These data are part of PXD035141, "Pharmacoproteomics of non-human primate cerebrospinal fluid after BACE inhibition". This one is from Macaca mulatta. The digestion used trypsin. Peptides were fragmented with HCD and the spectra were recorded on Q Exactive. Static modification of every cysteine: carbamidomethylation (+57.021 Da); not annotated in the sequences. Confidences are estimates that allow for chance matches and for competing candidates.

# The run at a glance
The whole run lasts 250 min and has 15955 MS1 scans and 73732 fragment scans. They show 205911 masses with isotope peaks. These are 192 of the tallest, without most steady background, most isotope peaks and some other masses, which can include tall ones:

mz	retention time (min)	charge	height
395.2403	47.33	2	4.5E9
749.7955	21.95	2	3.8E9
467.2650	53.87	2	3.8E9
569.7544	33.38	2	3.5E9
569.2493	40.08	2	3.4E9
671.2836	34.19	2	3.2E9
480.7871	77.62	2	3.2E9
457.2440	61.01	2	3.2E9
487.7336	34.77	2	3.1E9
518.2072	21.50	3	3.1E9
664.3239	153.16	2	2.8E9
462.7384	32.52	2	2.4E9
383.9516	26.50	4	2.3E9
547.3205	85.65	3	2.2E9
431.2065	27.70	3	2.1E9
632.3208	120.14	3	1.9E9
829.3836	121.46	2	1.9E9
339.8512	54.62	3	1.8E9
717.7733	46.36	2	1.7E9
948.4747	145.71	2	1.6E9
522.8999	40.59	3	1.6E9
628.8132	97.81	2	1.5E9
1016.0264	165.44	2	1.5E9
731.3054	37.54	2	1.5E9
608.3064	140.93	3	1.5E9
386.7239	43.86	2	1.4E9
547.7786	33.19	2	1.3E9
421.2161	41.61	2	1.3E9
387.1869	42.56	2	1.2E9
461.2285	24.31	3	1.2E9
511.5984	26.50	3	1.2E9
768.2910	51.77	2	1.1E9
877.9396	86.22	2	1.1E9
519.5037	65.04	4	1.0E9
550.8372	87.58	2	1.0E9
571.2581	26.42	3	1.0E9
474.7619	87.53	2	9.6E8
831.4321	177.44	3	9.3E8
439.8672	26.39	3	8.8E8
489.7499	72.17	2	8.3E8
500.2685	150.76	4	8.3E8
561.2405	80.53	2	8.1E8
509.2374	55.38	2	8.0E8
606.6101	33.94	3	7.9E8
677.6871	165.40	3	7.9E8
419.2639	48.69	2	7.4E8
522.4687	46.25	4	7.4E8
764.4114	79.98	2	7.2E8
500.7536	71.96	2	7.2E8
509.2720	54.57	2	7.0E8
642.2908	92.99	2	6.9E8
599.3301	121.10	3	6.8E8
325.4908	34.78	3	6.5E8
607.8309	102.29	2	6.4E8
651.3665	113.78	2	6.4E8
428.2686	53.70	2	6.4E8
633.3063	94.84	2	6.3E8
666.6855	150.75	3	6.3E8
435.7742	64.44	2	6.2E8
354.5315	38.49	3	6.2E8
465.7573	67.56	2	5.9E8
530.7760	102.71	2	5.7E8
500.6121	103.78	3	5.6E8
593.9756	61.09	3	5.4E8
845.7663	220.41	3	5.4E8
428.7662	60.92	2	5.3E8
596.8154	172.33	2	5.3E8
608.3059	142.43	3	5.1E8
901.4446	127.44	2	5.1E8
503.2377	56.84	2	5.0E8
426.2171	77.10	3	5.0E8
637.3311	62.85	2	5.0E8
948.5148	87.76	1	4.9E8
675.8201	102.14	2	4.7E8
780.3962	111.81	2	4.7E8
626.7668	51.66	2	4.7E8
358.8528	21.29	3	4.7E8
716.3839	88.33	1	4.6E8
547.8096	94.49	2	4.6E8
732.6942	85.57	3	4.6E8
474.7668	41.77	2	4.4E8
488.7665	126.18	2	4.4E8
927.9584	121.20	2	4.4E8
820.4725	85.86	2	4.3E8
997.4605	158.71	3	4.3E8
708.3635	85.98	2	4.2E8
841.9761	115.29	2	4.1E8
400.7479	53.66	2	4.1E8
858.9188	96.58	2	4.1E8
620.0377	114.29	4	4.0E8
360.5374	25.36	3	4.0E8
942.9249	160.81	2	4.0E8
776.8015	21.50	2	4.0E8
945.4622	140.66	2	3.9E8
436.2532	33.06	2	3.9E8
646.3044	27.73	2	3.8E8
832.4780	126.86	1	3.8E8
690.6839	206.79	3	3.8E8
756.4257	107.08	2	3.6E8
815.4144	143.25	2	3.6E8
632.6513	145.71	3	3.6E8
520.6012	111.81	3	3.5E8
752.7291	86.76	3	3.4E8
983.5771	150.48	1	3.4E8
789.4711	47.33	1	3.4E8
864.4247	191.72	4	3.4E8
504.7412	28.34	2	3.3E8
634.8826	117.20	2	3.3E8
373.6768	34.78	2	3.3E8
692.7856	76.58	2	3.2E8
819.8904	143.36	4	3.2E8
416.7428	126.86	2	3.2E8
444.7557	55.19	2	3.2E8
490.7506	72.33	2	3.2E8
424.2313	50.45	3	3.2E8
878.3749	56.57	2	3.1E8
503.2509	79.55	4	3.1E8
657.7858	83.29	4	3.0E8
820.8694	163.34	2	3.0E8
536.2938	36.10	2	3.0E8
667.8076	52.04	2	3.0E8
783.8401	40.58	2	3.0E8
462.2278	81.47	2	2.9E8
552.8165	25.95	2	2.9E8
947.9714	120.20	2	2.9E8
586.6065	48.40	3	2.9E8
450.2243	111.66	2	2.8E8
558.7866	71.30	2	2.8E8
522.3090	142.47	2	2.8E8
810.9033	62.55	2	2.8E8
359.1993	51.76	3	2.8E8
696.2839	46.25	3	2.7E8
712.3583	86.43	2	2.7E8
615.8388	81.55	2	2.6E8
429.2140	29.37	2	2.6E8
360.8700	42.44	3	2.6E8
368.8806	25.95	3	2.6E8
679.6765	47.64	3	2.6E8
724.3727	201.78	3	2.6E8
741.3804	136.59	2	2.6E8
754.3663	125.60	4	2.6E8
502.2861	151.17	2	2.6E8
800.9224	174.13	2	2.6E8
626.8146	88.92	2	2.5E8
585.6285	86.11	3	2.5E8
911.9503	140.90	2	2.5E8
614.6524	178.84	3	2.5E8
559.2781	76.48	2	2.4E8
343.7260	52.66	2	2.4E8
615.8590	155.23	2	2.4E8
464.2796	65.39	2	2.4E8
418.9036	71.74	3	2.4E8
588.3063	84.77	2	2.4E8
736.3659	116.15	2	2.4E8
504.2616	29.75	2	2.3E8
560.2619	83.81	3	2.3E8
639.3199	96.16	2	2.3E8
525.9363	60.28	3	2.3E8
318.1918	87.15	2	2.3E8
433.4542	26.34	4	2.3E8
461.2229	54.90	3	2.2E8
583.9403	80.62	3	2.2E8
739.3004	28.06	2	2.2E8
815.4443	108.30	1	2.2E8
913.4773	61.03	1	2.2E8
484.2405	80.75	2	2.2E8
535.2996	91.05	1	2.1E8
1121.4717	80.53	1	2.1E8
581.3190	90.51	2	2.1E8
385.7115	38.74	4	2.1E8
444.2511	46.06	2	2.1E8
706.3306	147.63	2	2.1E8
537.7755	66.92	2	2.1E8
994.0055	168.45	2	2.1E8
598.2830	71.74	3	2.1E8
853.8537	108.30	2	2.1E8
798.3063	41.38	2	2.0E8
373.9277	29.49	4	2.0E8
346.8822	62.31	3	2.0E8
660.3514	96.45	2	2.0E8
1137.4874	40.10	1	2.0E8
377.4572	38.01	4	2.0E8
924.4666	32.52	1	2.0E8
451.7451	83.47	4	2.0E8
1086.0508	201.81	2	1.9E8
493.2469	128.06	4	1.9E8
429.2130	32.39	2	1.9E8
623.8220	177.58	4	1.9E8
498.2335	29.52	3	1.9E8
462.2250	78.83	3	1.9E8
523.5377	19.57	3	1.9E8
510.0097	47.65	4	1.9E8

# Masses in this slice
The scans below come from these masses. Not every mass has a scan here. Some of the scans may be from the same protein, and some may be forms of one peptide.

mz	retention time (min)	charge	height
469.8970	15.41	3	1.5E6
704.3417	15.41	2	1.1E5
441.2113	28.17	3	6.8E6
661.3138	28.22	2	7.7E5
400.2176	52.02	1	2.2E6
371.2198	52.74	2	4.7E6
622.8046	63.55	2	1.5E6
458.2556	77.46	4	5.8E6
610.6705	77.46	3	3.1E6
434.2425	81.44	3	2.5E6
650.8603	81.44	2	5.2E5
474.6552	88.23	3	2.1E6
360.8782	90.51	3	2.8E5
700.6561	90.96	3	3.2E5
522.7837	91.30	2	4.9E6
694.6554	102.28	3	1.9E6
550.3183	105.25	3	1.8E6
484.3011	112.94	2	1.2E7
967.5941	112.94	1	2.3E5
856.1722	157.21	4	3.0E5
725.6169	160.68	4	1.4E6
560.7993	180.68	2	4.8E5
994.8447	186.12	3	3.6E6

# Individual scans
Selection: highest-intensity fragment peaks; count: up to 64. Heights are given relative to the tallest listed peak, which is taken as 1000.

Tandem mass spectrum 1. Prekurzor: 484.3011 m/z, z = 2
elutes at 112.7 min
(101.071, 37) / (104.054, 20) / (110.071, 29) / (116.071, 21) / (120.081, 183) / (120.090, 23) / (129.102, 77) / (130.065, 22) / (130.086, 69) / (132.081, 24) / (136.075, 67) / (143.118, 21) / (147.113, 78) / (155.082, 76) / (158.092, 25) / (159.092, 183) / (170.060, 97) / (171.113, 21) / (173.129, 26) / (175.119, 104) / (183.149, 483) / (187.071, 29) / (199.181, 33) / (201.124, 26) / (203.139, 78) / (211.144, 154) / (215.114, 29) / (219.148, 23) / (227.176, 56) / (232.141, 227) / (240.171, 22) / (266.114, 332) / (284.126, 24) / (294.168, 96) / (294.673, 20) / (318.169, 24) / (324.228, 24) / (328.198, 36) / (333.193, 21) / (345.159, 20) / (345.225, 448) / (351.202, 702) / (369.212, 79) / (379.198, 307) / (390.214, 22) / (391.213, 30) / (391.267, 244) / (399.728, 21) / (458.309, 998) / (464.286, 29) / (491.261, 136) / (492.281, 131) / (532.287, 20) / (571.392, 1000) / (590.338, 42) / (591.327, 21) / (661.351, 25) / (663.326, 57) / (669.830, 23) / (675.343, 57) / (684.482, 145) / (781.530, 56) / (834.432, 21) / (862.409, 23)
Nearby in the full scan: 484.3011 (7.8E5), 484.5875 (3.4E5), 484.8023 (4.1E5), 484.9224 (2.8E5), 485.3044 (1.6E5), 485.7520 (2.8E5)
Leading candidate: EGPILILGR
Match confidence: 0.99
Lower-ranked matches: n/a
Protein: Peptidyl-glycine alpha-amidating monooxygenase isoform a preproprotein (PAM, I0FS58)
Labelled peaks:
(101.071, 37) "n/a" / (104.054, 20) "n/a" / (110.071, 29) "n/a" / (116.071, 21) "n/a" / (120.081, 183) "n/a" / (120.090, 23) "n/a" / (129.102, 77) "n/a" / (130.065, 22) "n/a" / (130.086, 69) "n/a" / (132.081, 24) "n/a" / (136.075, 67) "n/a" / (143.118, 21) "internal-LG-CO" / (147.113, 78) "n/a" / (155.082, 76) "internal-GP" / (158.092, 25) "y1-NH3" / (159.092, 183) "n/a" / (170.060, 97) "n/a" / (171.113, 21) "internal-LG" / (173.129, 26) "n/a" / (175.119, 104) "y1" / (183.149, 483) "internal-PI-CO" / (187.071, 29) "b2" / (199.181, 33) "internal-IL-CO" / (201.124, 26) "n/a" / (203.139, 78) "n/a" / (211.144, 154) "internal-PI" / (215.114, 29) "y2-NH3" / (219.148, 23) "n/a" / (227.176, 56) "internal-IL" / (232.141, 227) "y2" / (240.171, 22) "n/a" / (266.114, 332) "b3-H2O" / (284.126, 24) "b3" / (294.168, 96) "n/a" / (294.673, 20) "n/a" / (318.169, 24) "n/a" / (324.228, 24) "internal-PIL" / (328.198, 36) "y3-NH3" / (333.193, 21) "n/a" / (345.159, 20) "n/a" / (345.225, 448) "y3" / (351.202, 702) "n/a" / (369.212, 79) "n/a" / (379.198, 307) "b4-H2O" / (390.214, 22) "n/a" / (391.213, 30) "n/a" / (391.267, 244) "y7++" / (399.728, 21) "n/a" / (458.309, 998) "y4" / (464.286, 29) "n/a" / (491.261, 136) "n/a" / (492.281, 131) "b5-H2O" / (532.287, 20) "n/a" / (571.392, 1000) "y5" / (590.338, 42) "n/a" / (591.327, 21) "n/a" / (661.351, 25) "n/a" / (663.326, 57) "n/a" / (669.830, 23) "n/a" / (675.343, 57) "n/a" / (684.482, 145) "y6" / (781.530, 56) "y7" / (834.432, 21) "n/a" / (862.409, 23) "n/a"

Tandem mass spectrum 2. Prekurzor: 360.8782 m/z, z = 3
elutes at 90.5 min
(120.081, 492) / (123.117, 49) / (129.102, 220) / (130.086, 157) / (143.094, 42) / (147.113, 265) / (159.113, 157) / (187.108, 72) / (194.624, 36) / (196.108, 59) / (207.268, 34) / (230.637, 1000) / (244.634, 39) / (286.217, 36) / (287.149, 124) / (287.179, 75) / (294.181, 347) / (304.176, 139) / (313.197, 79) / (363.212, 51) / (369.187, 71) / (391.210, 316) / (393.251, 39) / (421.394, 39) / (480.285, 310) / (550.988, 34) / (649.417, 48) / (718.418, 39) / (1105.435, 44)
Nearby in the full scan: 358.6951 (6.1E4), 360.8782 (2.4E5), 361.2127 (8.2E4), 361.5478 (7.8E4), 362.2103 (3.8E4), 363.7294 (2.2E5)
Leading candidate: FRSPLSVFK
Match confidence: 0.99
Lower-ranked matches: n/a
Protein: Peptidyl-glycine alpha-amidating monooxygenase isoform a preproprotein (PAM, I0FS58)
Labelled peaks:
(120.081, 492) "F immonium" / (123.117, 49) "n/a" / (129.102, 220) "y1-H2O" / (130.086, 157) "y1-NH3" / (143.094, 42) "n/a" / (147.113, 265) "y1" / (159.113, 157) "internal-SV-CO" / (187.108, 72) "internal-SV" / (194.624, 36) "n/a" / (196.108, 59) "b3++" / (207.268, 34) "n/a" / (230.637, 1000) "n/a" / (244.634, 39) "b4++" / (286.217, 36) "n/a" / (287.149, 124) "b2-NH3" / (287.179, 75) "n/a" / (294.181, 347) "y2" / (304.176, 139) "b2" / (313.197, 79) "n/a" / (363.212, 51) "a3" / (369.187, 71) "n/a" / (391.210, 316) "b3" / (393.251, 39) "y3" / (421.394, 39) "n/a" / (480.285, 310) "y4" / (550.988, 34) "n/a" / (649.417, 48) "n/a" / (718.418, 39) "n/a" / (1105.435, 44) "n/a"

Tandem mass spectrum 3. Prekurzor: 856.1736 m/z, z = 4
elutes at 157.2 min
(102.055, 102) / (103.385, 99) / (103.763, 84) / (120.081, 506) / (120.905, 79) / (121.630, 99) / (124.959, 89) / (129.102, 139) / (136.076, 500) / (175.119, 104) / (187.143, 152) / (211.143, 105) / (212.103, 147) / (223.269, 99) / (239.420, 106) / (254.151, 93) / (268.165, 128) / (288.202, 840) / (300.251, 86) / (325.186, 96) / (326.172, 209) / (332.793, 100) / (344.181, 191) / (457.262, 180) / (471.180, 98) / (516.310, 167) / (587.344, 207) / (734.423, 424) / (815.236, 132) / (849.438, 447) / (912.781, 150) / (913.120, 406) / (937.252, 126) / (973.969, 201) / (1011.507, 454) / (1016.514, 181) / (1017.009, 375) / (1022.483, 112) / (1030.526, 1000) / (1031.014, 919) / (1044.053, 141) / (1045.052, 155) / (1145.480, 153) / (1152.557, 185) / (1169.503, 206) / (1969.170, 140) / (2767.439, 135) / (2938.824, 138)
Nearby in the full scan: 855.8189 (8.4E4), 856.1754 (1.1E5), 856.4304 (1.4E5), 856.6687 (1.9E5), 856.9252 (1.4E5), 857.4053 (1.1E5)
Leading candidate: ETTRPFSNECLGTTRPVIPIDSTDFALDIR
Match confidence: 0.90
Lower-ranked matches: n/a
Protein: Peptidyl-glycine alpha-amidating monooxygenase isoform a preproprotein (PAM, I0FS58)
Labelled peaks:
(102.055, 102) "a1" / (103.385, 99) "n/a" / (103.763, 84) "n/a" / (120.081, 506) "F immonium" / (120.905, 79) "n/a" / (121.630, 99) "n/a" / (124.959, 89) "n/a" / (129.102, 139) "n/a" / (136.076, 500) "n/a" / (175.119, 104) "y1" / (187.143, 152) "n/a" / (211.143, 105) "n/a" / (212.103, 147) "n/a" / (223.269, 99) "n/a" / (239.420, 106) "n/a" / (254.151, 93) "n/a" / (268.165, 128) "n/a" / (288.202, 840) "y2" / (300.251, 86) "n/a" / (325.186, 96) "n/a" / (326.172, 209) "internal-PID" / (332.793, 100) "n/a" / (344.181, 191) "n/a" / (457.262, 180) "n/a" / (471.180, 98) "n/a" / (516.310, 167) "y4" / (587.344, 207) "y5" / (734.423, 424) "y6" / (815.236, 132) "n/a" / (849.438, 447) "y7" / (912.781, 150) "n/a" / (913.120, 406) "n/a" / (937.252, 126) "n/a" / (973.969, 201) "b17++" / (1011.507, 454) "n/a" / (1016.514, 181) "n/a" / (1017.009, 375) "n/a" / (1022.483, 112) "n/a" / (1030.526, 1000) "b18++" / (1031.014, 919) "n/a" / (1044.053, 141) "y19++" / (1045.052, 155) "n/a" / (1145.480, 153) "n/a" / (1152.557, 185) "y10" / (1169.503, 206) "n/a" / (1969.170, 140) "n/a" / (2767.439, 135) "n/a" / (2938.824, 138) "n/a"

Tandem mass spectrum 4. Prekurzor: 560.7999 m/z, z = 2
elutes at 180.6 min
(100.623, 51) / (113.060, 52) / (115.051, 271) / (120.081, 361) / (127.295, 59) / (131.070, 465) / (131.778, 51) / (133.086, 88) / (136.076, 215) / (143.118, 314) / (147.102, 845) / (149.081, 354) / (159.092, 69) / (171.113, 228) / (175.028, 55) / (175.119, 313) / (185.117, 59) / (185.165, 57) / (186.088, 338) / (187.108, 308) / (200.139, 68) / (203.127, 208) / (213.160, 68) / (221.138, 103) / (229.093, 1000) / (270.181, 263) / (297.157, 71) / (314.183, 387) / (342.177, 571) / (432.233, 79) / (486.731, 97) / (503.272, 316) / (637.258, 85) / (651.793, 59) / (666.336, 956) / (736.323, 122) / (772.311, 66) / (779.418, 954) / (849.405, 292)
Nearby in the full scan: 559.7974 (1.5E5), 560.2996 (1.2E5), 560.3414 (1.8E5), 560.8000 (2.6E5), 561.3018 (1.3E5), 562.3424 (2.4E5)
Leading candidate: [Carbamyl]-ANILYAWAR
Match confidence: 0.90
Lower-ranked matches: n/a
Protein: Peptidyl-glycine alpha-amidating monooxygenase isoform a preproprotein (PAM, I0FS58)
Labelled peaks:
(100.623, 51) "n/a" / (113.060, 52) "n/a" / (115.051, 271) "b1" / (120.081, 361) "n/a" / (127.295, 59) "n/a" / (131.070, 465) "n/a" / (131.778, 51) "n/a" / (133.086, 88) "n/a" / (136.076, 215) "Y immonium" / (143.118, 314) "n/a" / (147.102, 845) "n/a" / (149.081, 354) "n/a" / (159.092, 69) "W immonium" / (171.113, 228) "n/a" / (175.028, 55) "n/a" / (175.119, 313) "y1" / (185.117, 59) "n/a" / (185.165, 57) "n/a" / (186.088, 338) "n/a" / (187.108, 308) "n/a" / (200.139, 68) "n/a" / (203.127, 208) "n/a" / (213.160, 68) "n/a" / (221.138, 103) "n/a" / (229.093, 1000) "b2" / (270.181, 263) "n/a" / (297.157, 71) "n/a" / (314.183, 387) "a3" / (342.177, 571) "b3" / (432.233, 79) "y3" / (486.731, 97) "n/a" / (503.272, 316) "y4" / (637.258, 85) "n/a" / (651.793, 59) "n/a" / (666.336, 956) "y5" / (736.323, 122) "n/a" / (772.311, 66) "n/a" / (779.418, 954) "y6" / (849.405, 292) "n/a"

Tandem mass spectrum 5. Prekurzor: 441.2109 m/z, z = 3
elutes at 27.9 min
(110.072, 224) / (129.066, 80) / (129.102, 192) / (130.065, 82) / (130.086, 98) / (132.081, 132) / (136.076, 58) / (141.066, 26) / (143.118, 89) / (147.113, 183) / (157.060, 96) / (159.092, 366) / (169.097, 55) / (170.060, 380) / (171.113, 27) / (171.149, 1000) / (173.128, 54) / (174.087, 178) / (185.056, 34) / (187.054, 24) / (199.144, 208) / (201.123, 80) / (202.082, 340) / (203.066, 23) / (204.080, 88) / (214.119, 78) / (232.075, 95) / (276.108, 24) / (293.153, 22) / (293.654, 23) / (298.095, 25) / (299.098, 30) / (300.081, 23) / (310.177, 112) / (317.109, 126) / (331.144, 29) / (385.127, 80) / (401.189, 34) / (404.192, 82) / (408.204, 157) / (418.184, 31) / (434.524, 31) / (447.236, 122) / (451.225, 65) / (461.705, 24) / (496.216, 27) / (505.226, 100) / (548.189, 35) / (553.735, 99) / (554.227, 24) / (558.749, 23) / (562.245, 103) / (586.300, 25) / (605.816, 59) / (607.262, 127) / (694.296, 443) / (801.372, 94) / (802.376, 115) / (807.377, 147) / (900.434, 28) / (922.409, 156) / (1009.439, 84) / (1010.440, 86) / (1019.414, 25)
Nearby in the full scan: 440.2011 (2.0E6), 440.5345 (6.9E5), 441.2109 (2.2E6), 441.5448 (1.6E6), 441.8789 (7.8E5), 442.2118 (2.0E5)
Leading candidate: VVNSDISCHYK
Match confidence: 0.99
Lower-ranked matches: n/a
Protein: Peptidyl-glycine alpha-amidating monooxygenase isoform a preproprotein (PAM, I0FS58)
Labelled peaks:
(110.072, 224) "H immonium" / (129.066, 80) "n/a" / (129.102, 192) "y1-H2O" / (130.065, 82) "n/a" / (130.086, 98) "y1-NH3" / (132.081, 132) "n/a" / (136.076, 58) "Y immonium" / (141.066, 26) "n/a" / (143.118, 89) "n/a" / (147.113, 183) "y1" / (157.060, 96) "n/a" / (159.092, 366) "n/a" / (169.097, 55) "n/a" / (170.060, 380) "n/a" / (171.113, 27) "n/a" / (171.149, 1000) "a2" / (173.128, 54) "internal-IS-CO" / (174.087, 178) "internal-NS-CO" / (185.056, 34) "internal-SD-H2O" / (187.054, 24) "n/a" / (199.144, 208) "b2" / (201.123, 80) "internal-IS" / (202.082, 340) "internal-NS" / (203.066, 23) "internal-SD" / (204.080, 88) "n/a" / (214.119, 78) "internal-VN" / (232.075, 95) "n/a" / (276.108, 24) "n/a" / (293.153, 22) "y2-NH3" / (293.654, 23) "n/a" / (298.095, 25) "internal-CH" / (299.098, 30) "internal-NSD-H2O" / (300.081, 23) "n/a" / (310.177, 112) "y2" / (317.109, 126) "internal-NSD" / (331.144, 29) "n/a" / (385.127, 80) "internal-SCH" / (401.189, 34) "n/a" / (404.192, 82) "y6++" / (408.204, 157) "n/a" / (418.184, 31) "n/a" / (434.524, 31) "n/a" / (447.236, 122) "y3" / (451.225, 65) "n/a" / (461.705, 24) "y7++" / (496.216, 27) "y8-H2O++" / (505.226, 100) "y8++" / (548.189, 35) "internal-SCHY" / (553.735, 99) "y9-NH3++" / (554.227, 24) "n/a" / (558.749, 23) "n/a" / (562.245, 103) "y9++" / (586.300, 25) "n/a" / (605.816, 59) "n/a" / (607.262, 127) "y4" / (694.296, 443) "y5" / (801.372, 94) "n/a" / (802.376, 115) "n/a" / (807.377, 147) "y6" / (900.434, 28) "n/a" / (922.409, 156) "y7" / (1009.439, 84) "y8" / (1010.440, 86) "y8 13C" / (1019.414, 25) "n/a"

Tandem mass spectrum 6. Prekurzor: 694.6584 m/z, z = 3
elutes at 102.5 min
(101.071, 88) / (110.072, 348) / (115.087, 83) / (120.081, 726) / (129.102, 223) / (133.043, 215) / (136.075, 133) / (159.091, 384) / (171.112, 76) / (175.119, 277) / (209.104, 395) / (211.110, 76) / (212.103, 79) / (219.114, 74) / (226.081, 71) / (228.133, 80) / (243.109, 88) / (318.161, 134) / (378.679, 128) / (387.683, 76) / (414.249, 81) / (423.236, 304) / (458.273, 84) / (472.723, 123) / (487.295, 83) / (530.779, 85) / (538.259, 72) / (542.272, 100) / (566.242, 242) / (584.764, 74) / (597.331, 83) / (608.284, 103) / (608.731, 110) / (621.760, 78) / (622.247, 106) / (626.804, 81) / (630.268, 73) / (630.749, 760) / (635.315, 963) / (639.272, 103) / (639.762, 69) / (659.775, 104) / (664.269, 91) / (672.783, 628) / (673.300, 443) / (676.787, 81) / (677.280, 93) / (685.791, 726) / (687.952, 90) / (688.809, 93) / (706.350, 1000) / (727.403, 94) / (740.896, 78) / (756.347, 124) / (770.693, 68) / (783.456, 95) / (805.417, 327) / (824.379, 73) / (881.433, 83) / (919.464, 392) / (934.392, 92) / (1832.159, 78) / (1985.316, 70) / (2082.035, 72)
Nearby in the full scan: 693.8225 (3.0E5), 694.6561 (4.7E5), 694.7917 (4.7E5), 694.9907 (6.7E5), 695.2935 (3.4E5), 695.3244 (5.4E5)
Leading candidate: HAVSFMTCTQNVAPDTFR
Match confidence: 0.99
Lower-ranked matches: n/a
Protein: Peptidyl-glycine alpha-amidating monooxygenase isoform a preproprotein (PAM, I0FS58)
Labelled peaks:
(101.071, 88) "Q immonium" / (110.072, 348) "H immonium" / (115.087, 83) "n/a" / (120.081, 726) "F immonium" / (129.102, 223) "n/a" / (133.043, 215) "C(cam) immonium" / (136.075, 133) "n/a" / (159.091, 384) "n/a" / (171.112, 76) "internal-AV" / (175.119, 277) "y1" / (209.104, 395) "b2" / (211.110, 76) "n/a" / (212.103, 79) "n/a" / (219.114, 74) "n/a" / (226.081, 71) "n/a" / (228.133, 80) "n/a" / (243.109, 88) "internal-QN" / (318.161, 134) "y5++" / (378.679, 128) "b7-H2O++" / (387.683, 76) "b7++" / (414.249, 81) "n/a" / (423.236, 304) "y3" / (458.273, 84) "n/a" / (472.723, 123) "n/a" / (487.295, 83) "n/a" / (530.779, 85) "n/a" / (538.259, 72) "y4" / (542.272, 100) "b5" / (566.242, 242) "n/a" / (584.764, 74) "n/a" / (597.331, 83) "n/a" / (608.284, 103) "n/a" / (608.731, 110) "n/a" / (621.760, 78) "n/a" / (622.247, 106) "n/a" / (626.804, 81) "n/a" / (630.268, 73) "b11-H2O++" / (630.749, 760) "n/a" / (635.315, 963) "y5" / (639.272, 103) "b11++" / (639.762, 69) "n/a" / (659.775, 104) "n/a" / (664.269, 91) "n/a" / (672.783, 628) "n/a" / (673.300, 443) "n/a" / (676.787, 81) "n/a" / (677.280, 93) "n/a" / (685.791, 726) "n/a" / (687.952, 90) "n/a" / (688.809, 93) "b12++" / (706.350, 1000) "y6" / (727.403, 94) "n/a" / (740.896, 78) "n/a" / (756.347, 124) "b7-H2O" / (770.693, 68) "n/a" / (783.456, 95) "n/a" / (805.417, 327) "y7" / (824.379, 73) "n/a" / (881.433, 83) "n/a" / (919.464, 392) "y8" / (934.392, 92) "b8" / (1832.159, 78) "n/a" / (1985.316, 70) "n/a" / (2082.035, 72) "n/a"

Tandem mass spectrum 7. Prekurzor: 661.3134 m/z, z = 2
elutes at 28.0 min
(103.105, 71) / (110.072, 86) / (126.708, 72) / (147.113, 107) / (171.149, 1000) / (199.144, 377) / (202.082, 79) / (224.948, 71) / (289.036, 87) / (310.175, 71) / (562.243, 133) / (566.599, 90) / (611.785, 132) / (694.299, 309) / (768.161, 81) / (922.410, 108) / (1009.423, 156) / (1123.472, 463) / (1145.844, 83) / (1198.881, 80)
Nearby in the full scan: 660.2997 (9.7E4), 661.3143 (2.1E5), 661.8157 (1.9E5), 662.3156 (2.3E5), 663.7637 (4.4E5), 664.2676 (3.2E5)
The same neutral mass as scan 5, in a different charge state and at about the same time. The peaks in common include that scan's b2, y1, y2, y5, y7, y8 and y9++.
Leading candidate: VVNSDISCHYK
Match confidence: 0.99
Lower-ranked matches: n/a
Protein: Peptidyl-glycine alpha-amidating monooxygenase isoform a preproprotein (PAM, I0FS58)
Labelled peaks:
(103.105, 71) "n/a" / (110.072, 86) "H immonium" / (126.708, 72) "n/a" / (147.113, 107) "y1" / (171.149, 1000) "a2" / (199.144, 377) "b2" / (202.082, 79) "internal-NS" / (224.948, 71) "n/a" / (289.036, 87) "n/a" / (310.175, 71) "y2" / (562.243, 133) "y9++" / (566.599, 90) "n/a" / (611.785, 132) "y10++" / (694.299, 309) "y5" / (768.161, 81) "n/a" / (922.410, 108) "y7" / (1009.423, 156) "y8" / (1123.472, 463) "y9" / (1145.844, 83) "n/a" / (1198.881, 80) "n/a"

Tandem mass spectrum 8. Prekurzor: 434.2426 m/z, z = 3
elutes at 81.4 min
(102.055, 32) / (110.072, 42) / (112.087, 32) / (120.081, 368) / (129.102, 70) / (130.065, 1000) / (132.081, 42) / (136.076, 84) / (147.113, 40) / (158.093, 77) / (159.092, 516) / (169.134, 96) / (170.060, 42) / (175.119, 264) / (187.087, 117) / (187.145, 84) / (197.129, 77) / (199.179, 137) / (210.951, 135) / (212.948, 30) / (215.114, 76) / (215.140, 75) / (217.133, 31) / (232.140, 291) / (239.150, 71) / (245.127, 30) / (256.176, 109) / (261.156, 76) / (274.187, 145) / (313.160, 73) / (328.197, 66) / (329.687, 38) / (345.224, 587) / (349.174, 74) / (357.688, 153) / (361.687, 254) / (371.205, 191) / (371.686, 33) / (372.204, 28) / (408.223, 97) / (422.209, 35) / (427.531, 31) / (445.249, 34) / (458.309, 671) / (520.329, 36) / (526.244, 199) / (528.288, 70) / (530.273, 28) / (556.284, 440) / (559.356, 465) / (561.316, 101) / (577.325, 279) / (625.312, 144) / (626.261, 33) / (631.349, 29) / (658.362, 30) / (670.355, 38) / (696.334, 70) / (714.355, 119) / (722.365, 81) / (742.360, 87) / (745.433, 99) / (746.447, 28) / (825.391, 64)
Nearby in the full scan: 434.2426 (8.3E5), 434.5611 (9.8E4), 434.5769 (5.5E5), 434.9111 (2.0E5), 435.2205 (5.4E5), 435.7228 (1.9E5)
Leading candidate: VRN[Deamidated]GQWTLIGR
Match confidence: 0.98
Lower-ranked matches: n/a
Protein: Peptidyl-glycine alpha-amidating monooxygenase isoform a preproprotein (PAM, I0FS58)
Labelled peaks:
(102.055, 32) "n/a" / (110.072, 42) "n/a" / (112.087, 32) "R-NH3 immonium" / (120.081, 368) "b2-NH3++" / (129.102, 70) "n/a" / (130.065, 1000) "n/a" / (132.081, 42) "n/a" / (136.076, 84) "n/a" / (147.113, 40) "n/a" / (158.093, 77) "y1-NH3" / (159.092, 516) "W immonium" / (169.134, 96) "n/a" / (170.060, 42) "n/a" / (175.119, 264) "y1" / (187.087, 117) "n/a" / (187.145, 84) "internal-TL-CO" / (197.129, 77) "internal-TL-H2O" / (199.179, 137) "n/a" / (210.951, 135) "n/a" / (212.948, 30) "n/a" / (215.114, 76) "y2-NH3" / (215.140, 75) "internal-TL" / (217.133, 31) "n/a" / (232.140, 291) "y2" / (239.150, 71) "b2-NH3" / (245.127, 30) "n/a" / (256.176, 109) "b2" / (261.156, 76) "n/a" / (274.187, 145) "n/a" / (313.160, 73) "n/a" / (328.197, 66) "y3-NH3" / (329.687, 38) "n/a" / (345.224, 587) "y3" / (349.174, 74) "n/a" / (357.688, 153) "n/a" / (361.687, 254) "n/a" / (371.205, 191) "b3" / (371.686, 33) "b6++" / (372.204, 28) "n/a" / (408.223, 97) "n/a" / (422.209, 35) "b7++" / (427.531, 31) "n/a" / (445.249, 34) "n/a" / (458.309, 671) "y4" / (520.329, 36) "n/a" / (526.244, 199) "n/a" / (528.288, 70) "a5" / (530.273, 28) "n/a" / (556.284, 440) "b5" / (559.356, 465) "y5" / (561.316, 101) "n/a" / (577.325, 279) "n/a" / (625.312, 144) "n/a" / (626.261, 33) "n/a" / (631.349, 29) "n/a" / (658.362, 30) "n/a" / (670.355, 38) "n/a" / (696.334, 70) "n/a" / (714.355, 119) "n/a" / (722.365, 81) "n/a" / (742.360, 87) "b6" / (745.433, 99) "y6" / (746.447, 28) "n/a" / (825.391, 64) "n/a"

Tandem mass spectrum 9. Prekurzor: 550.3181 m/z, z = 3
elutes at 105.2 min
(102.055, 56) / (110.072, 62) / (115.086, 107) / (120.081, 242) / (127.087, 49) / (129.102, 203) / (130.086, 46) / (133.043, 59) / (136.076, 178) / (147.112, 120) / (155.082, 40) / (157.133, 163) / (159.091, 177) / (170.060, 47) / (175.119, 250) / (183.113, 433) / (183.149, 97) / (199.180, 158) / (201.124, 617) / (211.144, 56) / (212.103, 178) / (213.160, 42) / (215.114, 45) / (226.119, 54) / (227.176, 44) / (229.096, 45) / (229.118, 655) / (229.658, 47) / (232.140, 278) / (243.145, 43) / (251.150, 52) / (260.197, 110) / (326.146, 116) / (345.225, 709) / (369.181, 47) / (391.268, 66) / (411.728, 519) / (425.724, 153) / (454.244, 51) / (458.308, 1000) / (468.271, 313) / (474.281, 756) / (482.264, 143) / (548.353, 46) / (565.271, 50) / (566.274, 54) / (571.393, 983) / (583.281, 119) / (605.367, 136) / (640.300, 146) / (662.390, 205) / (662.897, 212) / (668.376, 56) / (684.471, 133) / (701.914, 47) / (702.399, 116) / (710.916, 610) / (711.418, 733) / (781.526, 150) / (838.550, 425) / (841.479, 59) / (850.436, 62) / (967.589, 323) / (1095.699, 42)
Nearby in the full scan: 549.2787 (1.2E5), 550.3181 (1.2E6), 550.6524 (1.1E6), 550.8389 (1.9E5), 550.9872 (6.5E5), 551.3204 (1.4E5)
Compared with scan 1, the neutral mass is about 681.34 Da heavier. Recurring here: scan 1's y1, y2, y3, y4, y5, y6, y7 and y7++.
Leading candidate: LDPNNKEGPILILGR
Match confidence: 0.99
Lower-ranked matches: n/a
Protein: Peptidyl-glycine alpha-amidating monooxygenase isoform a preproprotein (PAM, I0FS58)
Labelled peaks:
(102.055, 56) "E immonium" / (110.072, 62) "n/a" / (115.086, 107) "n/a" / (120.081, 242) "n/a" / (127.087, 49) "internal-GP-CO" / (129.102, 203) "n/a" / (130.086, 46) "n/a" / (133.043, 59) "n/a" / (136.076, 178) "n/a" / (147.112, 120) "n/a" / (155.082, 40) "internal-GP" / (157.133, 163) "n/a" / (159.091, 177) "n/a" / (170.060, 47) "n/a" / (175.119, 250) "y1" / (183.113, 433) "n/a" / (183.149, 97) "internal-PI-CO" / (199.180, 158) "internal-IL-CO" / (201.124, 617) "a2" / (211.144, 56) "internal-PI" / (212.103, 178) "internal-PN" / (213.160, 42) "n/a" / (215.114, 45) "y2-NH3" / (226.119, 54) "n/a" / (227.176, 44) "internal-IL" / (229.096, 45) "n/a" / (229.118, 655) "b2" / (229.658, 47) "y4++" / (232.140, 278) "y2" / (243.145, 43) "internal-NK" / (251.150, 52) "n/a" / (260.197, 110) "n/a" / (326.146, 116) "internal-PNN" / (345.225, 709) "y3" / (369.181, 47) "n/a" / (391.268, 66) "y7++" / (411.728, 519) "n/a" / (425.724, 153) "n/a" / (454.244, 51) "n/a" / (458.308, 1000) "y4" / (468.271, 313) "n/a" / (474.281, 756) "y13+++" / (482.264, 143) "n/a" / (548.353, 46) "y10++" / (565.271, 50) "n/a" / (566.274, 54) "n/a" / (571.393, 983) "y5" / (583.281, 119) "internal-PNNKE" / (605.367, 136) "y11++" / (640.300, 146) "internal-PNNKEG" / (662.390, 205) "y12++" / (662.897, 212) "y12++ 13C" / (668.376, 56) "n/a" / (684.471, 133) "y6" / (701.914, 47) "y13-H2O++" / (702.399, 116) "y13-NH3++" / (710.916, 610) "y13++" / (711.418, 733) "y13++ 13C" / (781.526, 150) "y7" / (838.550, 425) "y8" / (841.479, 59) "n/a" / (850.436, 62) "n/a" / (967.589, 323) "y9" / (1095.699, 42) "n/a"

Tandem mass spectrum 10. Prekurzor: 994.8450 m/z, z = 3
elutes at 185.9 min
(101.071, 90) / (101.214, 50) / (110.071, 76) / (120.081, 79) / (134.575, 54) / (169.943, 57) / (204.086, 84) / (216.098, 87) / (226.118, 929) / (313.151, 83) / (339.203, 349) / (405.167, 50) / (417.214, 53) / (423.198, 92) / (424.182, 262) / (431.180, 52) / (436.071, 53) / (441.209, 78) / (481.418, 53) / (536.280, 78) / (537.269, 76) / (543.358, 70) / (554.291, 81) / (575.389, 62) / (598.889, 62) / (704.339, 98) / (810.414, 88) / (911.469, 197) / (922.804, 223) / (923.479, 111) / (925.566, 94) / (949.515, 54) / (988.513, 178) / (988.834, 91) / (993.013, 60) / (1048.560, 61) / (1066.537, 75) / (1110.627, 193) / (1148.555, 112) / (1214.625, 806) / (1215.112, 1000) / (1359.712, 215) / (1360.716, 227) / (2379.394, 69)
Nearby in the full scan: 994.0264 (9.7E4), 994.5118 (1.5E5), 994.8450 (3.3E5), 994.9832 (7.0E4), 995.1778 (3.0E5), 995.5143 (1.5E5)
Leading candidate: QSPQLPQAFYPVEHPVDVSFGDLLAAR via the M+1 peak
Match confidence: 0.90
Lower-ranked matches: n/a
Protein: Peptidyl-glycine alpha-amidating monooxygenase isoform a preproprotein (PAM, I0FS58)
Labelled peaks:
(101.071, 90) "a1" / (101.214, 50) "n/a" / (110.071, 76) "H immonium" / (120.081, 79) "F immonium" / (134.575, 54) "n/a" / (169.943, 57) "n/a" / (204.086, 84) "n/a" / (216.098, 87) "b2" / (226.118, 929) "internal-PQ" / (313.151, 83) "b3" / (339.203, 349) "internal-PQL" / (405.167, 50) "n/a" / (417.214, 53) "n/a" / (423.198, 92) "b4-H2O" / (424.182, 262) "b4-NH3" / (431.180, 52) "n/a" / (436.071, 53) "n/a" / (441.209, 78) "b4" / (481.418, 53) "n/a" / (536.280, 78) "b5-H2O" / (537.269, 76) "b5-NH3" / (543.358, 70) "y5" / (554.291, 81) "b5" / (575.389, 62) "n/a" / (598.889, 62) "n/a" / (704.339, 98) "internal-PQAFYP" / (810.414, 88) "n/a" / (911.469, 197) "y17++" / (922.804, 223) "n/a" / (923.479, 111) "n/a" / (925.566, 94) "n/a" / (949.515, 54) "y9" / (988.513, 178) "p-H2O+++" / (988.834, 91) "p-NH3+++" / (993.013, 60) "y18++" / (1048.560, 61) "y10" / (1066.537, 75) "y19++" / (1110.627, 193) "n/a" / (1148.555, 112) "n/a" / (1214.625, 806) "y22++" / (1215.112, 1000) "n/a" / (1359.712, 215) "y13" / (1360.716, 227) "y13 13C" / (2379.394, 69) "n/a"

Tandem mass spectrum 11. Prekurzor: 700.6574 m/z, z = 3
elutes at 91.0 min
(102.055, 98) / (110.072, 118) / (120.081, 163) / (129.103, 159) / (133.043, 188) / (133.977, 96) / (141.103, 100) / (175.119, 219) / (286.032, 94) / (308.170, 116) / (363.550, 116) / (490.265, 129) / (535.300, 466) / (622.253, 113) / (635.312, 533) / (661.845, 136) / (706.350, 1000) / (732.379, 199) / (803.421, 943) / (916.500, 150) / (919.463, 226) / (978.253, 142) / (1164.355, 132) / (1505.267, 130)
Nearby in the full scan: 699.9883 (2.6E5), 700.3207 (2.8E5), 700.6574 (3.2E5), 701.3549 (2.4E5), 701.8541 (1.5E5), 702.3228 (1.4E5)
Leading candidate: HAVSFM[Oxidation]TCTQNVAPDTFR via the M+2 peak
Match confidence: 0.90
Lower-ranked matches: n/a
Protein: Peptidyl-glycine alpha-amidating monooxygenase isoform a preproprotein (PAM, I0FS58)
Labelled peaks:
(102.055, 98) "n/a" / (110.072, 118) "H immonium" / (120.081, 163) "F immonium" / (129.103, 159) "n/a" / (133.043, 188) "C(cam) immonium" / (133.977, 96) "n/a" / (141.103, 100) "n/a" / (175.119, 219) "y1" / (286.032, 94) "n/a" / (308.170, 116) "b3" / (363.550, 116) "n/a" / (490.265, 129) "n/a" / (535.300, 466) "n/a" / (622.253, 113) "n/a" / (635.312, 533) "y5" / (661.845, 136) "n/a" / (706.350, 1000) "y6" / (732.379, 199) "n/a" / (803.421, 943) "n/a" / (916.500, 150) "n/a" / (919.463, 226) "y8" / (978.253, 142) "n/a" / (1164.355, 132) "n/a" / (1505.267, 130) "n/a"

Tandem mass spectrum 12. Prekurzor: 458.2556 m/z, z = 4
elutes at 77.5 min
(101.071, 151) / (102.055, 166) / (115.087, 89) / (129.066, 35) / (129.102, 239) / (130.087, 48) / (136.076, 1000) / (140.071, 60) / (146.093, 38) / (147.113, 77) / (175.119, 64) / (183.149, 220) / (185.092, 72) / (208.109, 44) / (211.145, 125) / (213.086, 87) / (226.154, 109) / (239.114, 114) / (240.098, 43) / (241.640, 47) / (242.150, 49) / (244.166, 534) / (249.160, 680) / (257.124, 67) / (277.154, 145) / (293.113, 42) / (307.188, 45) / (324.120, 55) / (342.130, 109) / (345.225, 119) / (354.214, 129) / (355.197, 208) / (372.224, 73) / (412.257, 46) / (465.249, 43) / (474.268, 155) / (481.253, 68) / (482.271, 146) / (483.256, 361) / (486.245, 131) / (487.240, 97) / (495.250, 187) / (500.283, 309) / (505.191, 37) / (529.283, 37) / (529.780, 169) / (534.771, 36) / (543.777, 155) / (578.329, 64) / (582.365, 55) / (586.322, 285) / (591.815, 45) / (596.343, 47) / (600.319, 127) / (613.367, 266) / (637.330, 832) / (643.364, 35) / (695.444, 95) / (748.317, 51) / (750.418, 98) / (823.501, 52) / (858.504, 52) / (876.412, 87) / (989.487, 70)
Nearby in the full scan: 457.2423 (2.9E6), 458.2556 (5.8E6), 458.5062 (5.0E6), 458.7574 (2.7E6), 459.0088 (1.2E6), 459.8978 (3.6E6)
Leading candidate: ETEYKDKIPLLQQPK
Match confidence: 0.90
Lower-ranked matches: n/a
Protein: Peptidyl-glycine alpha-amidating monooxygenase isoform a preproprotein (PAM, I0FS58)
Labelled peaks:
(101.071, 151) "Q immonium" / (102.055, 166) "a1" / (115.087, 89) "n/a" / (129.066, 35) "n/a" / (129.102, 239) "y1-H2O" / (130.087, 48) "y1-NH3" / (136.076, 1000) "Y immonium" / (140.071, 60) "n/a" / (146.093, 38) "n/a" / (147.113, 77) "y1" / (175.119, 64) "n/a" / (183.149, 220) "internal-IP-CO" / (185.092, 72) "n/a" / (208.109, 44) "n/a" / (211.145, 125) "internal-IP" / (213.086, 87) "b2-H2O" / (226.154, 109) "y2-H2O" / (239.114, 114) "n/a" / (240.098, 43) "n/a" / (241.640, 47) "n/a" / (242.150, 49) "internal-LQ" / (244.166, 534) "y2" / (249.160, 680) "n/a" / (257.124, 67) "internal-QQ" / (277.154, 145) "n/a" / (293.113, 42) "internal-EY" / (307.188, 45) "y5++" / (324.120, 55) "n/a" / (342.130, 109) "b3-H2O" / (345.225, 119) "n/a" / (354.214, 129) "y3-H2O" / (355.197, 208) "y3-NH3" / (372.224, 73) "y3" / (412.257, 46) "y7++" / (465.249, 43) "n/a" / (474.268, 155) "n/a" / (481.253, 68) "n/a" / (482.271, 146) "y4-H2O" / (483.256, 361) "y4-NH3" / (486.245, 131) "n/a" / (487.240, 97) "n/a" / (495.250, 187) "b8-H2O++" / (500.283, 309) "y4" / (505.191, 37) "b4-H2O" / (529.283, 37) "n/a" / (529.780, 169) "n/a" / (534.771, 36) "n/a" / (543.777, 155) "b9-H2O++" / (578.329, 64) "n/a" / (582.365, 55) "n/a" / (586.322, 285) "n/a" / (591.815, 45) "n/a" / (596.343, 47) "y5-NH3" / (600.319, 127) "b10-H2O++" / (613.367, 266) "y5" / (637.330, 832) "n/a" / (643.364, 35) "n/a" / (695.444, 95) "n/a" / (748.317, 51) "b6-H2O" / (750.418, 98) "n/a" / (823.501, 52) "y7" / (858.504, 52) "n/a" / (876.412, 87) "b7-H2O" / (989.487, 70) "b8-H2O"
Likely also present: YLYEVAR, 2+, precursor 457.24. Ions: y1 at 175.12 | b2 at 277.15 | y3 at 345.23 | y4 at 474.27 | y5 at 637.33 | y6 at 750.42

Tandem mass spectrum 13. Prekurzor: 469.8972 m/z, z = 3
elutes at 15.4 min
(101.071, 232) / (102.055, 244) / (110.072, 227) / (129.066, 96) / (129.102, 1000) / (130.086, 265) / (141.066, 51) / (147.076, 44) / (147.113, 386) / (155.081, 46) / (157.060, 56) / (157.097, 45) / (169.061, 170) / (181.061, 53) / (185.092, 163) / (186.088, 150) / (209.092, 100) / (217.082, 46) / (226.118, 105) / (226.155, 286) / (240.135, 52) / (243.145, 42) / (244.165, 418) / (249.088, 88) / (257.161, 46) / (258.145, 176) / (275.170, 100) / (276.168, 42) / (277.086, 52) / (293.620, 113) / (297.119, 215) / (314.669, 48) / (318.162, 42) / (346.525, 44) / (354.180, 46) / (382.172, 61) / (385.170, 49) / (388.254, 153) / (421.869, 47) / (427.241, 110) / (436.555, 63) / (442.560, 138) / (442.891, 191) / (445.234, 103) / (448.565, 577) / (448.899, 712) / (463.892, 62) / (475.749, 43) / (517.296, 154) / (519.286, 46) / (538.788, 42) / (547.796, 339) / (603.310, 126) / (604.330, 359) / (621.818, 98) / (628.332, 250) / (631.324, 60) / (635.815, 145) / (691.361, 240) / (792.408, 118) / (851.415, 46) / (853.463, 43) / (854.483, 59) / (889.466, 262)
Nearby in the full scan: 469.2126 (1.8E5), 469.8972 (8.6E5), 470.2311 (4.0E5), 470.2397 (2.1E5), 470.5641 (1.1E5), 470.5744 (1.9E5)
Leading candidate: M[Oxidation]ENKPTSSELQK
Match confidence: 0.99
Lower-ranked matches: n/a
Protein: Peptidyl-glycine alpha-amidating monooxygenase isoform a preproprotein (PAM, I0FS58)
Labelled peaks:
(101.071, 232) "Q immonium" / (102.055, 244) "E immonium" / (110.072, 227) "n/a" / (129.066, 96) "n/a" / (129.102, 1000) "y1-H2O" / (130.086, 265) "y1-NH3" / (141.066, 51) "n/a" / (147.076, 44) "n/a" / (147.113, 386) "y1" / (155.081, 46) "n/a" / (157.060, 56) "n/a" / (157.097, 45) "n/a" / (169.061, 170) "n/a" / (181.061, 53) "n/a" / (185.092, 163) "n/a" / (186.088, 150) "n/a" / (209.092, 100) "n/a" / (217.082, 46) "n/a" / (226.118, 105) "n/a" / (226.155, 286) "n/a" / (240.135, 52) "n/a" / (243.145, 42) "n/a" / (244.165, 418) "n/a" / (249.088, 88) "a2" / (257.161, 46) "y2-H2O" / (258.145, 176) "y2-NH3" / (275.170, 100) "y2" / (276.168, 42) "n/a" / (277.086, 52) "b2" / (293.620, 113) "n/a" / (297.119, 215) "n/a" / (314.669, 48) "n/a" / (318.162, 42) "n/a" / (346.525, 44) "n/a" / (354.180, 46) "n/a" / (382.172, 61) "n/a" / (385.170, 49) "n/a" / (388.254, 153) "y3" / (421.869, 47) "n/a" / (427.241, 110) "n/a" / (436.555, 63) "n/a" / (442.560, 138) "n/a" / (442.891, 191) "n/a" / (445.234, 103) "y8++" / (448.565, 577) "p-CH4SO+++" / (448.899, 712) "p-CH4SO+++ 13C" / (463.892, 62) "p-H2O+++" / (475.749, 43) "n/a" / (517.296, 154) "y4" / (519.286, 46) "n/a" / (538.788, 42) "n/a" / (547.796, 339) "n/a" / (603.310, 126) "n/a" / (604.330, 359) "y5" / (621.818, 98) "y11-H2O++" / (628.332, 250) "n/a" / (631.324, 60) "n/a" / (635.815, 145) "n/a" / (691.361, 240) "y6" / (792.408, 118) "y7" / (851.415, 46) "n/a" / (853.463, 43) "n/a" / (854.483, 59) "n/a" / (889.466, 262) "y8"

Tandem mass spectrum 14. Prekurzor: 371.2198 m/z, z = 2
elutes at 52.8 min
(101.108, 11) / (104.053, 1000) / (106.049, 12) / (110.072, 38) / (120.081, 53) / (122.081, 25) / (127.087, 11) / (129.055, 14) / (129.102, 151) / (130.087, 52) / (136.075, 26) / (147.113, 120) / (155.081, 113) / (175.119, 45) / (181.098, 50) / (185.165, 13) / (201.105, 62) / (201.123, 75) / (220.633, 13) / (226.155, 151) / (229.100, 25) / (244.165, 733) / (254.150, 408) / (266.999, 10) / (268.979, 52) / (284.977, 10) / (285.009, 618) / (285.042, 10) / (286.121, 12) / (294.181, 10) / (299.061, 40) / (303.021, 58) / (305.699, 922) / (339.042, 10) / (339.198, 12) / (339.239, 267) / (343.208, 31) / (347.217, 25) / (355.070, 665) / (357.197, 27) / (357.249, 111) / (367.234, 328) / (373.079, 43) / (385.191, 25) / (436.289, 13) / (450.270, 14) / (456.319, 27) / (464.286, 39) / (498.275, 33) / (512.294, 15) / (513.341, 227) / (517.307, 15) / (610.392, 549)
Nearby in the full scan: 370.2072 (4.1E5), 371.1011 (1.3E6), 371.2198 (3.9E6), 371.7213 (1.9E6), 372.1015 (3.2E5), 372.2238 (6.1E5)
Leading candidate: MPGVIPK
Match confidence: 0.99
Lower-ranked matches: n/a
Protein: Peptidyl-glycine alpha-amidating monooxygenase isoform a preproprotein (PAM, I0FS58)
Labelled peaks:
(101.108, 11) "K immonium" / (104.053, 1000) "M immonium" / (106.049, 12) "n/a" / (110.072, 38) "n/a" / (120.081, 53) "n/a" / (122.081, 25) "n/a" / (127.087, 11) "internal-PG-CO" / (129.055, 14) "n/a" / (129.102, 151) "y1-H2O" / (130.087, 52) "y1-NH3" / (136.075, 26) "n/a" / (147.113, 120) "y1" / (155.081, 113) "internal-PG" / (175.119, 45) "n/a" / (181.098, 50) "n/a" / (185.165, 13) "n/a" / (201.105, 62) "a2" / (201.123, 75) "n/a" / (220.633, 13) "n/a" / (226.155, 151) "y2-H2O" / (229.100, 25) "b2" / (244.165, 733) "y2" / (254.150, 408) "internal-PGV" / (266.999, 10) "n/a" / (268.979, 52) "n/a" / (284.977, 10) "n/a" / (285.009, 618) "n/a" / (285.042, 10) "n/a" / (286.121, 12) "b3" / (294.181, 10) "n/a" / (299.061, 40) "n/a" / (303.021, 58) "n/a" / (305.699, 922) "y6++" / (339.042, 10) "n/a" / (339.198, 12) "n/a" / (339.239, 267) "y3-H2O" / (343.208, 31) "n/a" / (347.217, 25) "n/a" / (355.070, 665) "n/a" / (357.197, 27) "a4" / (357.249, 111) "y3" / (367.234, 328) "internal-PGVI" / (373.079, 43) "n/a" / (385.191, 25) "b4" / (436.289, 13) "n/a" / (450.270, 14) "n/a" / (456.319, 27) "y4" / (464.286, 39) "internal-PGVIP" / (498.275, 33) "b5" / (512.294, 15) "n/a" / (513.341, 227) "y5" / (517.307, 15) "n/a" / (610.392, 549) "y6"

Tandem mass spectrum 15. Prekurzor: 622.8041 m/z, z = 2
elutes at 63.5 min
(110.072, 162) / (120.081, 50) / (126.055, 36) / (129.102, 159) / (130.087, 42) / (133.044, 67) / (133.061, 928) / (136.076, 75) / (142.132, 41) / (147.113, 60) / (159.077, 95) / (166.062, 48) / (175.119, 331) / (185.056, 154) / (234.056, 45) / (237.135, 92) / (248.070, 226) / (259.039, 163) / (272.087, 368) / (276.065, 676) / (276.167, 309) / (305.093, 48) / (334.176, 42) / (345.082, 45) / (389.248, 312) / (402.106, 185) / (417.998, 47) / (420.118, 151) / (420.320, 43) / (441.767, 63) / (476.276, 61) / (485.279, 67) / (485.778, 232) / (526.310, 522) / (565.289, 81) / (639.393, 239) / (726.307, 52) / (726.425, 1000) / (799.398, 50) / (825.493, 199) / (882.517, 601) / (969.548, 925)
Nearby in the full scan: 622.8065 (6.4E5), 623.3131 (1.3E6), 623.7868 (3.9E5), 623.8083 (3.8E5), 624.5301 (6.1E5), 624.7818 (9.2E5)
Leading candidate: DCSGVSLHLTR
Match confidence: 0.99
Lower-ranked matches: n/a
Protein: Peptidyl-glycine alpha-amidating monooxygenase isoform a preproprotein (PAM, I0FS58)
Labelled peaks:
(110.072, 162) "H immonium" / (120.081, 50) "n/a" / (126.055, 36) "n/a" / (129.102, 159) "n/a" / (130.087, 42) "n/a" / (133.044, 67) "C(cam) immonium" / (133.061, 928) "n/a" / (136.076, 75) "n/a" / (142.132, 41) "n/a" / (147.113, 60) "n/a" / (159.077, 95) "n/a" / (166.062, 48) "n/a" / (175.119, 331) "y1" / (185.056, 154) "n/a" / (234.056, 45) "n/a" / (237.135, 92) "n/a" / (248.070, 226) "a2" / (259.039, 163) "n/a" / (272.087, 368) "n/a" / (276.065, 676) "b2" / (276.167, 309) "y2" / (305.093, 48) "internal-CSG" / (334.176, 42) "n/a" / (345.082, 45) "b3-H2O" / (389.248, 312) "y3" / (402.106, 185) "b4-H2O" / (417.998, 47) "n/a" / (420.118, 151) "b4" / (420.320, 43) "n/a" / (441.767, 63) "n/a" / (476.276, 61) "y9-H2O++" / (485.279, 67) "y9++" / (485.778, 232) "n/a" / (526.310, 522) "y4" / (565.289, 81) "y10++" / (639.393, 239) "y5" / (726.307, 52) "n/a" / (726.425, 1000) "y6" / (799.398, 50) "n/a" / (825.493, 199) "y7" / (882.517, 601) "y8" / (969.548, 925) "y9"

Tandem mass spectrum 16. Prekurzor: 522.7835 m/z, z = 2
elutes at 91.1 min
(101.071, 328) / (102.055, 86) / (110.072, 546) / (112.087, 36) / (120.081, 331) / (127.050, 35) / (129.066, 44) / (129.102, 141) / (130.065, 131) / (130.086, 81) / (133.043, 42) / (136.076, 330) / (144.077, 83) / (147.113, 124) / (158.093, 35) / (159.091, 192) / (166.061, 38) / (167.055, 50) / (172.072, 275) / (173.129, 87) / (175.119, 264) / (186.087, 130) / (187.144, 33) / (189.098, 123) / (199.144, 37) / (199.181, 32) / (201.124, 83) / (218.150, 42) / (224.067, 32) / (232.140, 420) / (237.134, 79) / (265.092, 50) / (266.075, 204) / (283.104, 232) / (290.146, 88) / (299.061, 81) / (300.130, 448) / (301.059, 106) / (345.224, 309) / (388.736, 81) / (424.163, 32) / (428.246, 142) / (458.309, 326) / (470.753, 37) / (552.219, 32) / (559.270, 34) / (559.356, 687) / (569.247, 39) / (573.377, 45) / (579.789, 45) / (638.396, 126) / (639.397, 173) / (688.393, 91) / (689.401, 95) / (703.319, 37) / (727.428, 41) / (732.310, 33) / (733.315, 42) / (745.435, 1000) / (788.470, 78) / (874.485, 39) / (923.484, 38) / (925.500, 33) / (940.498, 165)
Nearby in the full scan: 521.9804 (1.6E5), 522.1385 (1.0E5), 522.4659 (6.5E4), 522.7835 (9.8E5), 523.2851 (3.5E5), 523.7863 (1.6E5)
Compared with scan 8, the neutral mass is about 256.15 Da lighter. Recurring here: scan 8's y1, y2, y3, y4, y5 and y6. Shifted by that mass: that scan's b5 to 300.13 (b3 here).
Leading candidate: NGQWTLIGR
Match confidence: 0.99
Lower-ranked matches: n/a
Protein: Peptidyl-glycine alpha-amidating monooxygenase isoform a preproprotein (PAM, I0FS58)
Labelled peaks:
(101.071, 328) "Q immonium" / (102.055, 86) "n/a" / (110.072, 546) "n/a" / (112.087, 36) "R-NH3 immonium" / (120.081, 331) "n/a" / (127.050, 35) "n/a" / (129.066, 44) "n/a" / (129.102, 141) "n/a" / (130.065, 131) "n/a" / (130.086, 81) "n/a" / (133.043, 42) "n/a" / (136.076, 330) "n/a" / (144.077, 83) "a2" / (147.113, 124) "n/a" / (158.093, 35) "y1-NH3" / (159.091, 192) "W immonium" / (166.061, 38) "n/a" / (167.055, 50) "n/a" / (172.072, 275) "b2" / (173.129, 87) "n/a" / (175.119, 264) "y1" / (186.087, 130) "internal-GQ" / (187.144, 33) "n/a" / (189.098, 123) "n/a" / (199.144, 37) "n/a" / (199.181, 32) "n/a" / (201.124, 83) "n/a" / (218.150, 42) "n/a" / (224.067, 32) "n/a" / (232.140, 420) "y2" / (237.134, 79) "n/a" / (265.092, 50) "n/a" / (266.075, 204) "n/a" / (283.104, 232) "b3-NH3" / (290.146, 88) "n/a" / (299.061, 81) "n/a" / (300.130, 448) "b3" / (301.059, 106) "n/a" / (345.224, 309) "y3" / (388.736, 81) "n/a" / (424.163, 32) "n/a" / (428.246, 142) "y7-H2O++" / (458.309, 326) "y4" / (470.753, 37) "n/a" / (552.219, 32) "n/a" / (559.270, 34) "n/a" / (559.356, 687) "y5" / (569.247, 39) "b5-H2O" / (573.377, 45) "n/a" / (579.789, 45) "n/a" / (638.396, 126) "n/a" / (639.397, 173) "n/a" / (688.393, 91) "n/a" / (689.401, 95) "n/a" / (703.319, 37) "n/a" / (727.428, 41) "y6-H2O" / (732.310, 33) "n/a" / (733.315, 42) "n/a" / (745.435, 1000) "y6" / (788.470, 78) "n/a" / (874.485, 39) "n/a" / (923.484, 38) "n/a" / (925.500, 33) "n/a" / (940.498, 165) "n/a"

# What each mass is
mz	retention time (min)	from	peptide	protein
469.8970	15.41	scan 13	M[Oxidation]ENKPTSSELQK	PAM
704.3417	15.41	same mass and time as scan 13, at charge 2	M[Oxidation]ENKPTSSELQK	PAM
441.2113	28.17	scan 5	VVNSDISCHYK	PAM
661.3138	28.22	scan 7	VVNSDISCHYK	PAM
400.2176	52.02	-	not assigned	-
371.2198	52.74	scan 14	MPGVIPK	PAM
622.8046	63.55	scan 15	DCSGVSLHLTR	PAM
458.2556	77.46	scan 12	ETEYKDKIPLLQQPK	PAM
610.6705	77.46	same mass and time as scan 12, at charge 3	ETEYKDKIPLLQQPK	PAM
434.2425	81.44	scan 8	VRN[Deamidated]GQWTLIGR	PAM
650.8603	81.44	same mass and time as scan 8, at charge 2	VRN[Deamidated]GQWTLIGR	PAM
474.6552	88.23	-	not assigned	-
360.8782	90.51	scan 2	FRSPLSVFK	PAM
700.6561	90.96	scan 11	HAVSFM[Oxidation]TCTQNVAPDTFR via the M+2 peak	PAM
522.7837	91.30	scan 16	NGQWTLIGR	PAM
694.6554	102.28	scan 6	HAVSFMTCTQNVAPDTFR	PAM
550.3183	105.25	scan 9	LDPNNKEGPILILGR	PAM
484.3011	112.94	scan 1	EGPILILGR	PAM
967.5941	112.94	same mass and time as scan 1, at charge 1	EGPILILGR	PAM
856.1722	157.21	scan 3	ETTRPFSNECLGTTRPVIPIDSTDFALDIR	PAM
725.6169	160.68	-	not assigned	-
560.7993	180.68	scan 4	[Carbamyl]-ANILYAWAR	PAM
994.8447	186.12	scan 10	QSPQLPQAFYPVEHPVDVSFGDLLAAR via the M+1 peak	PAM

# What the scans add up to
- Scans 1, 2, 3, 4, 5, 6, 7, 8, 9, 10, 11, 12, 13, 14, 15 and 16: 14 peptides of Peptidyl-glycine alpha-amidating monooxygenase isoform a preproprotein (PAM, I0FS58). These scans cover residues 22-30, 34-70, 131-139, 181-191, 216-226, 251-288, 323-340, 365-379, 606-620 and 839-850 of its 976 residues.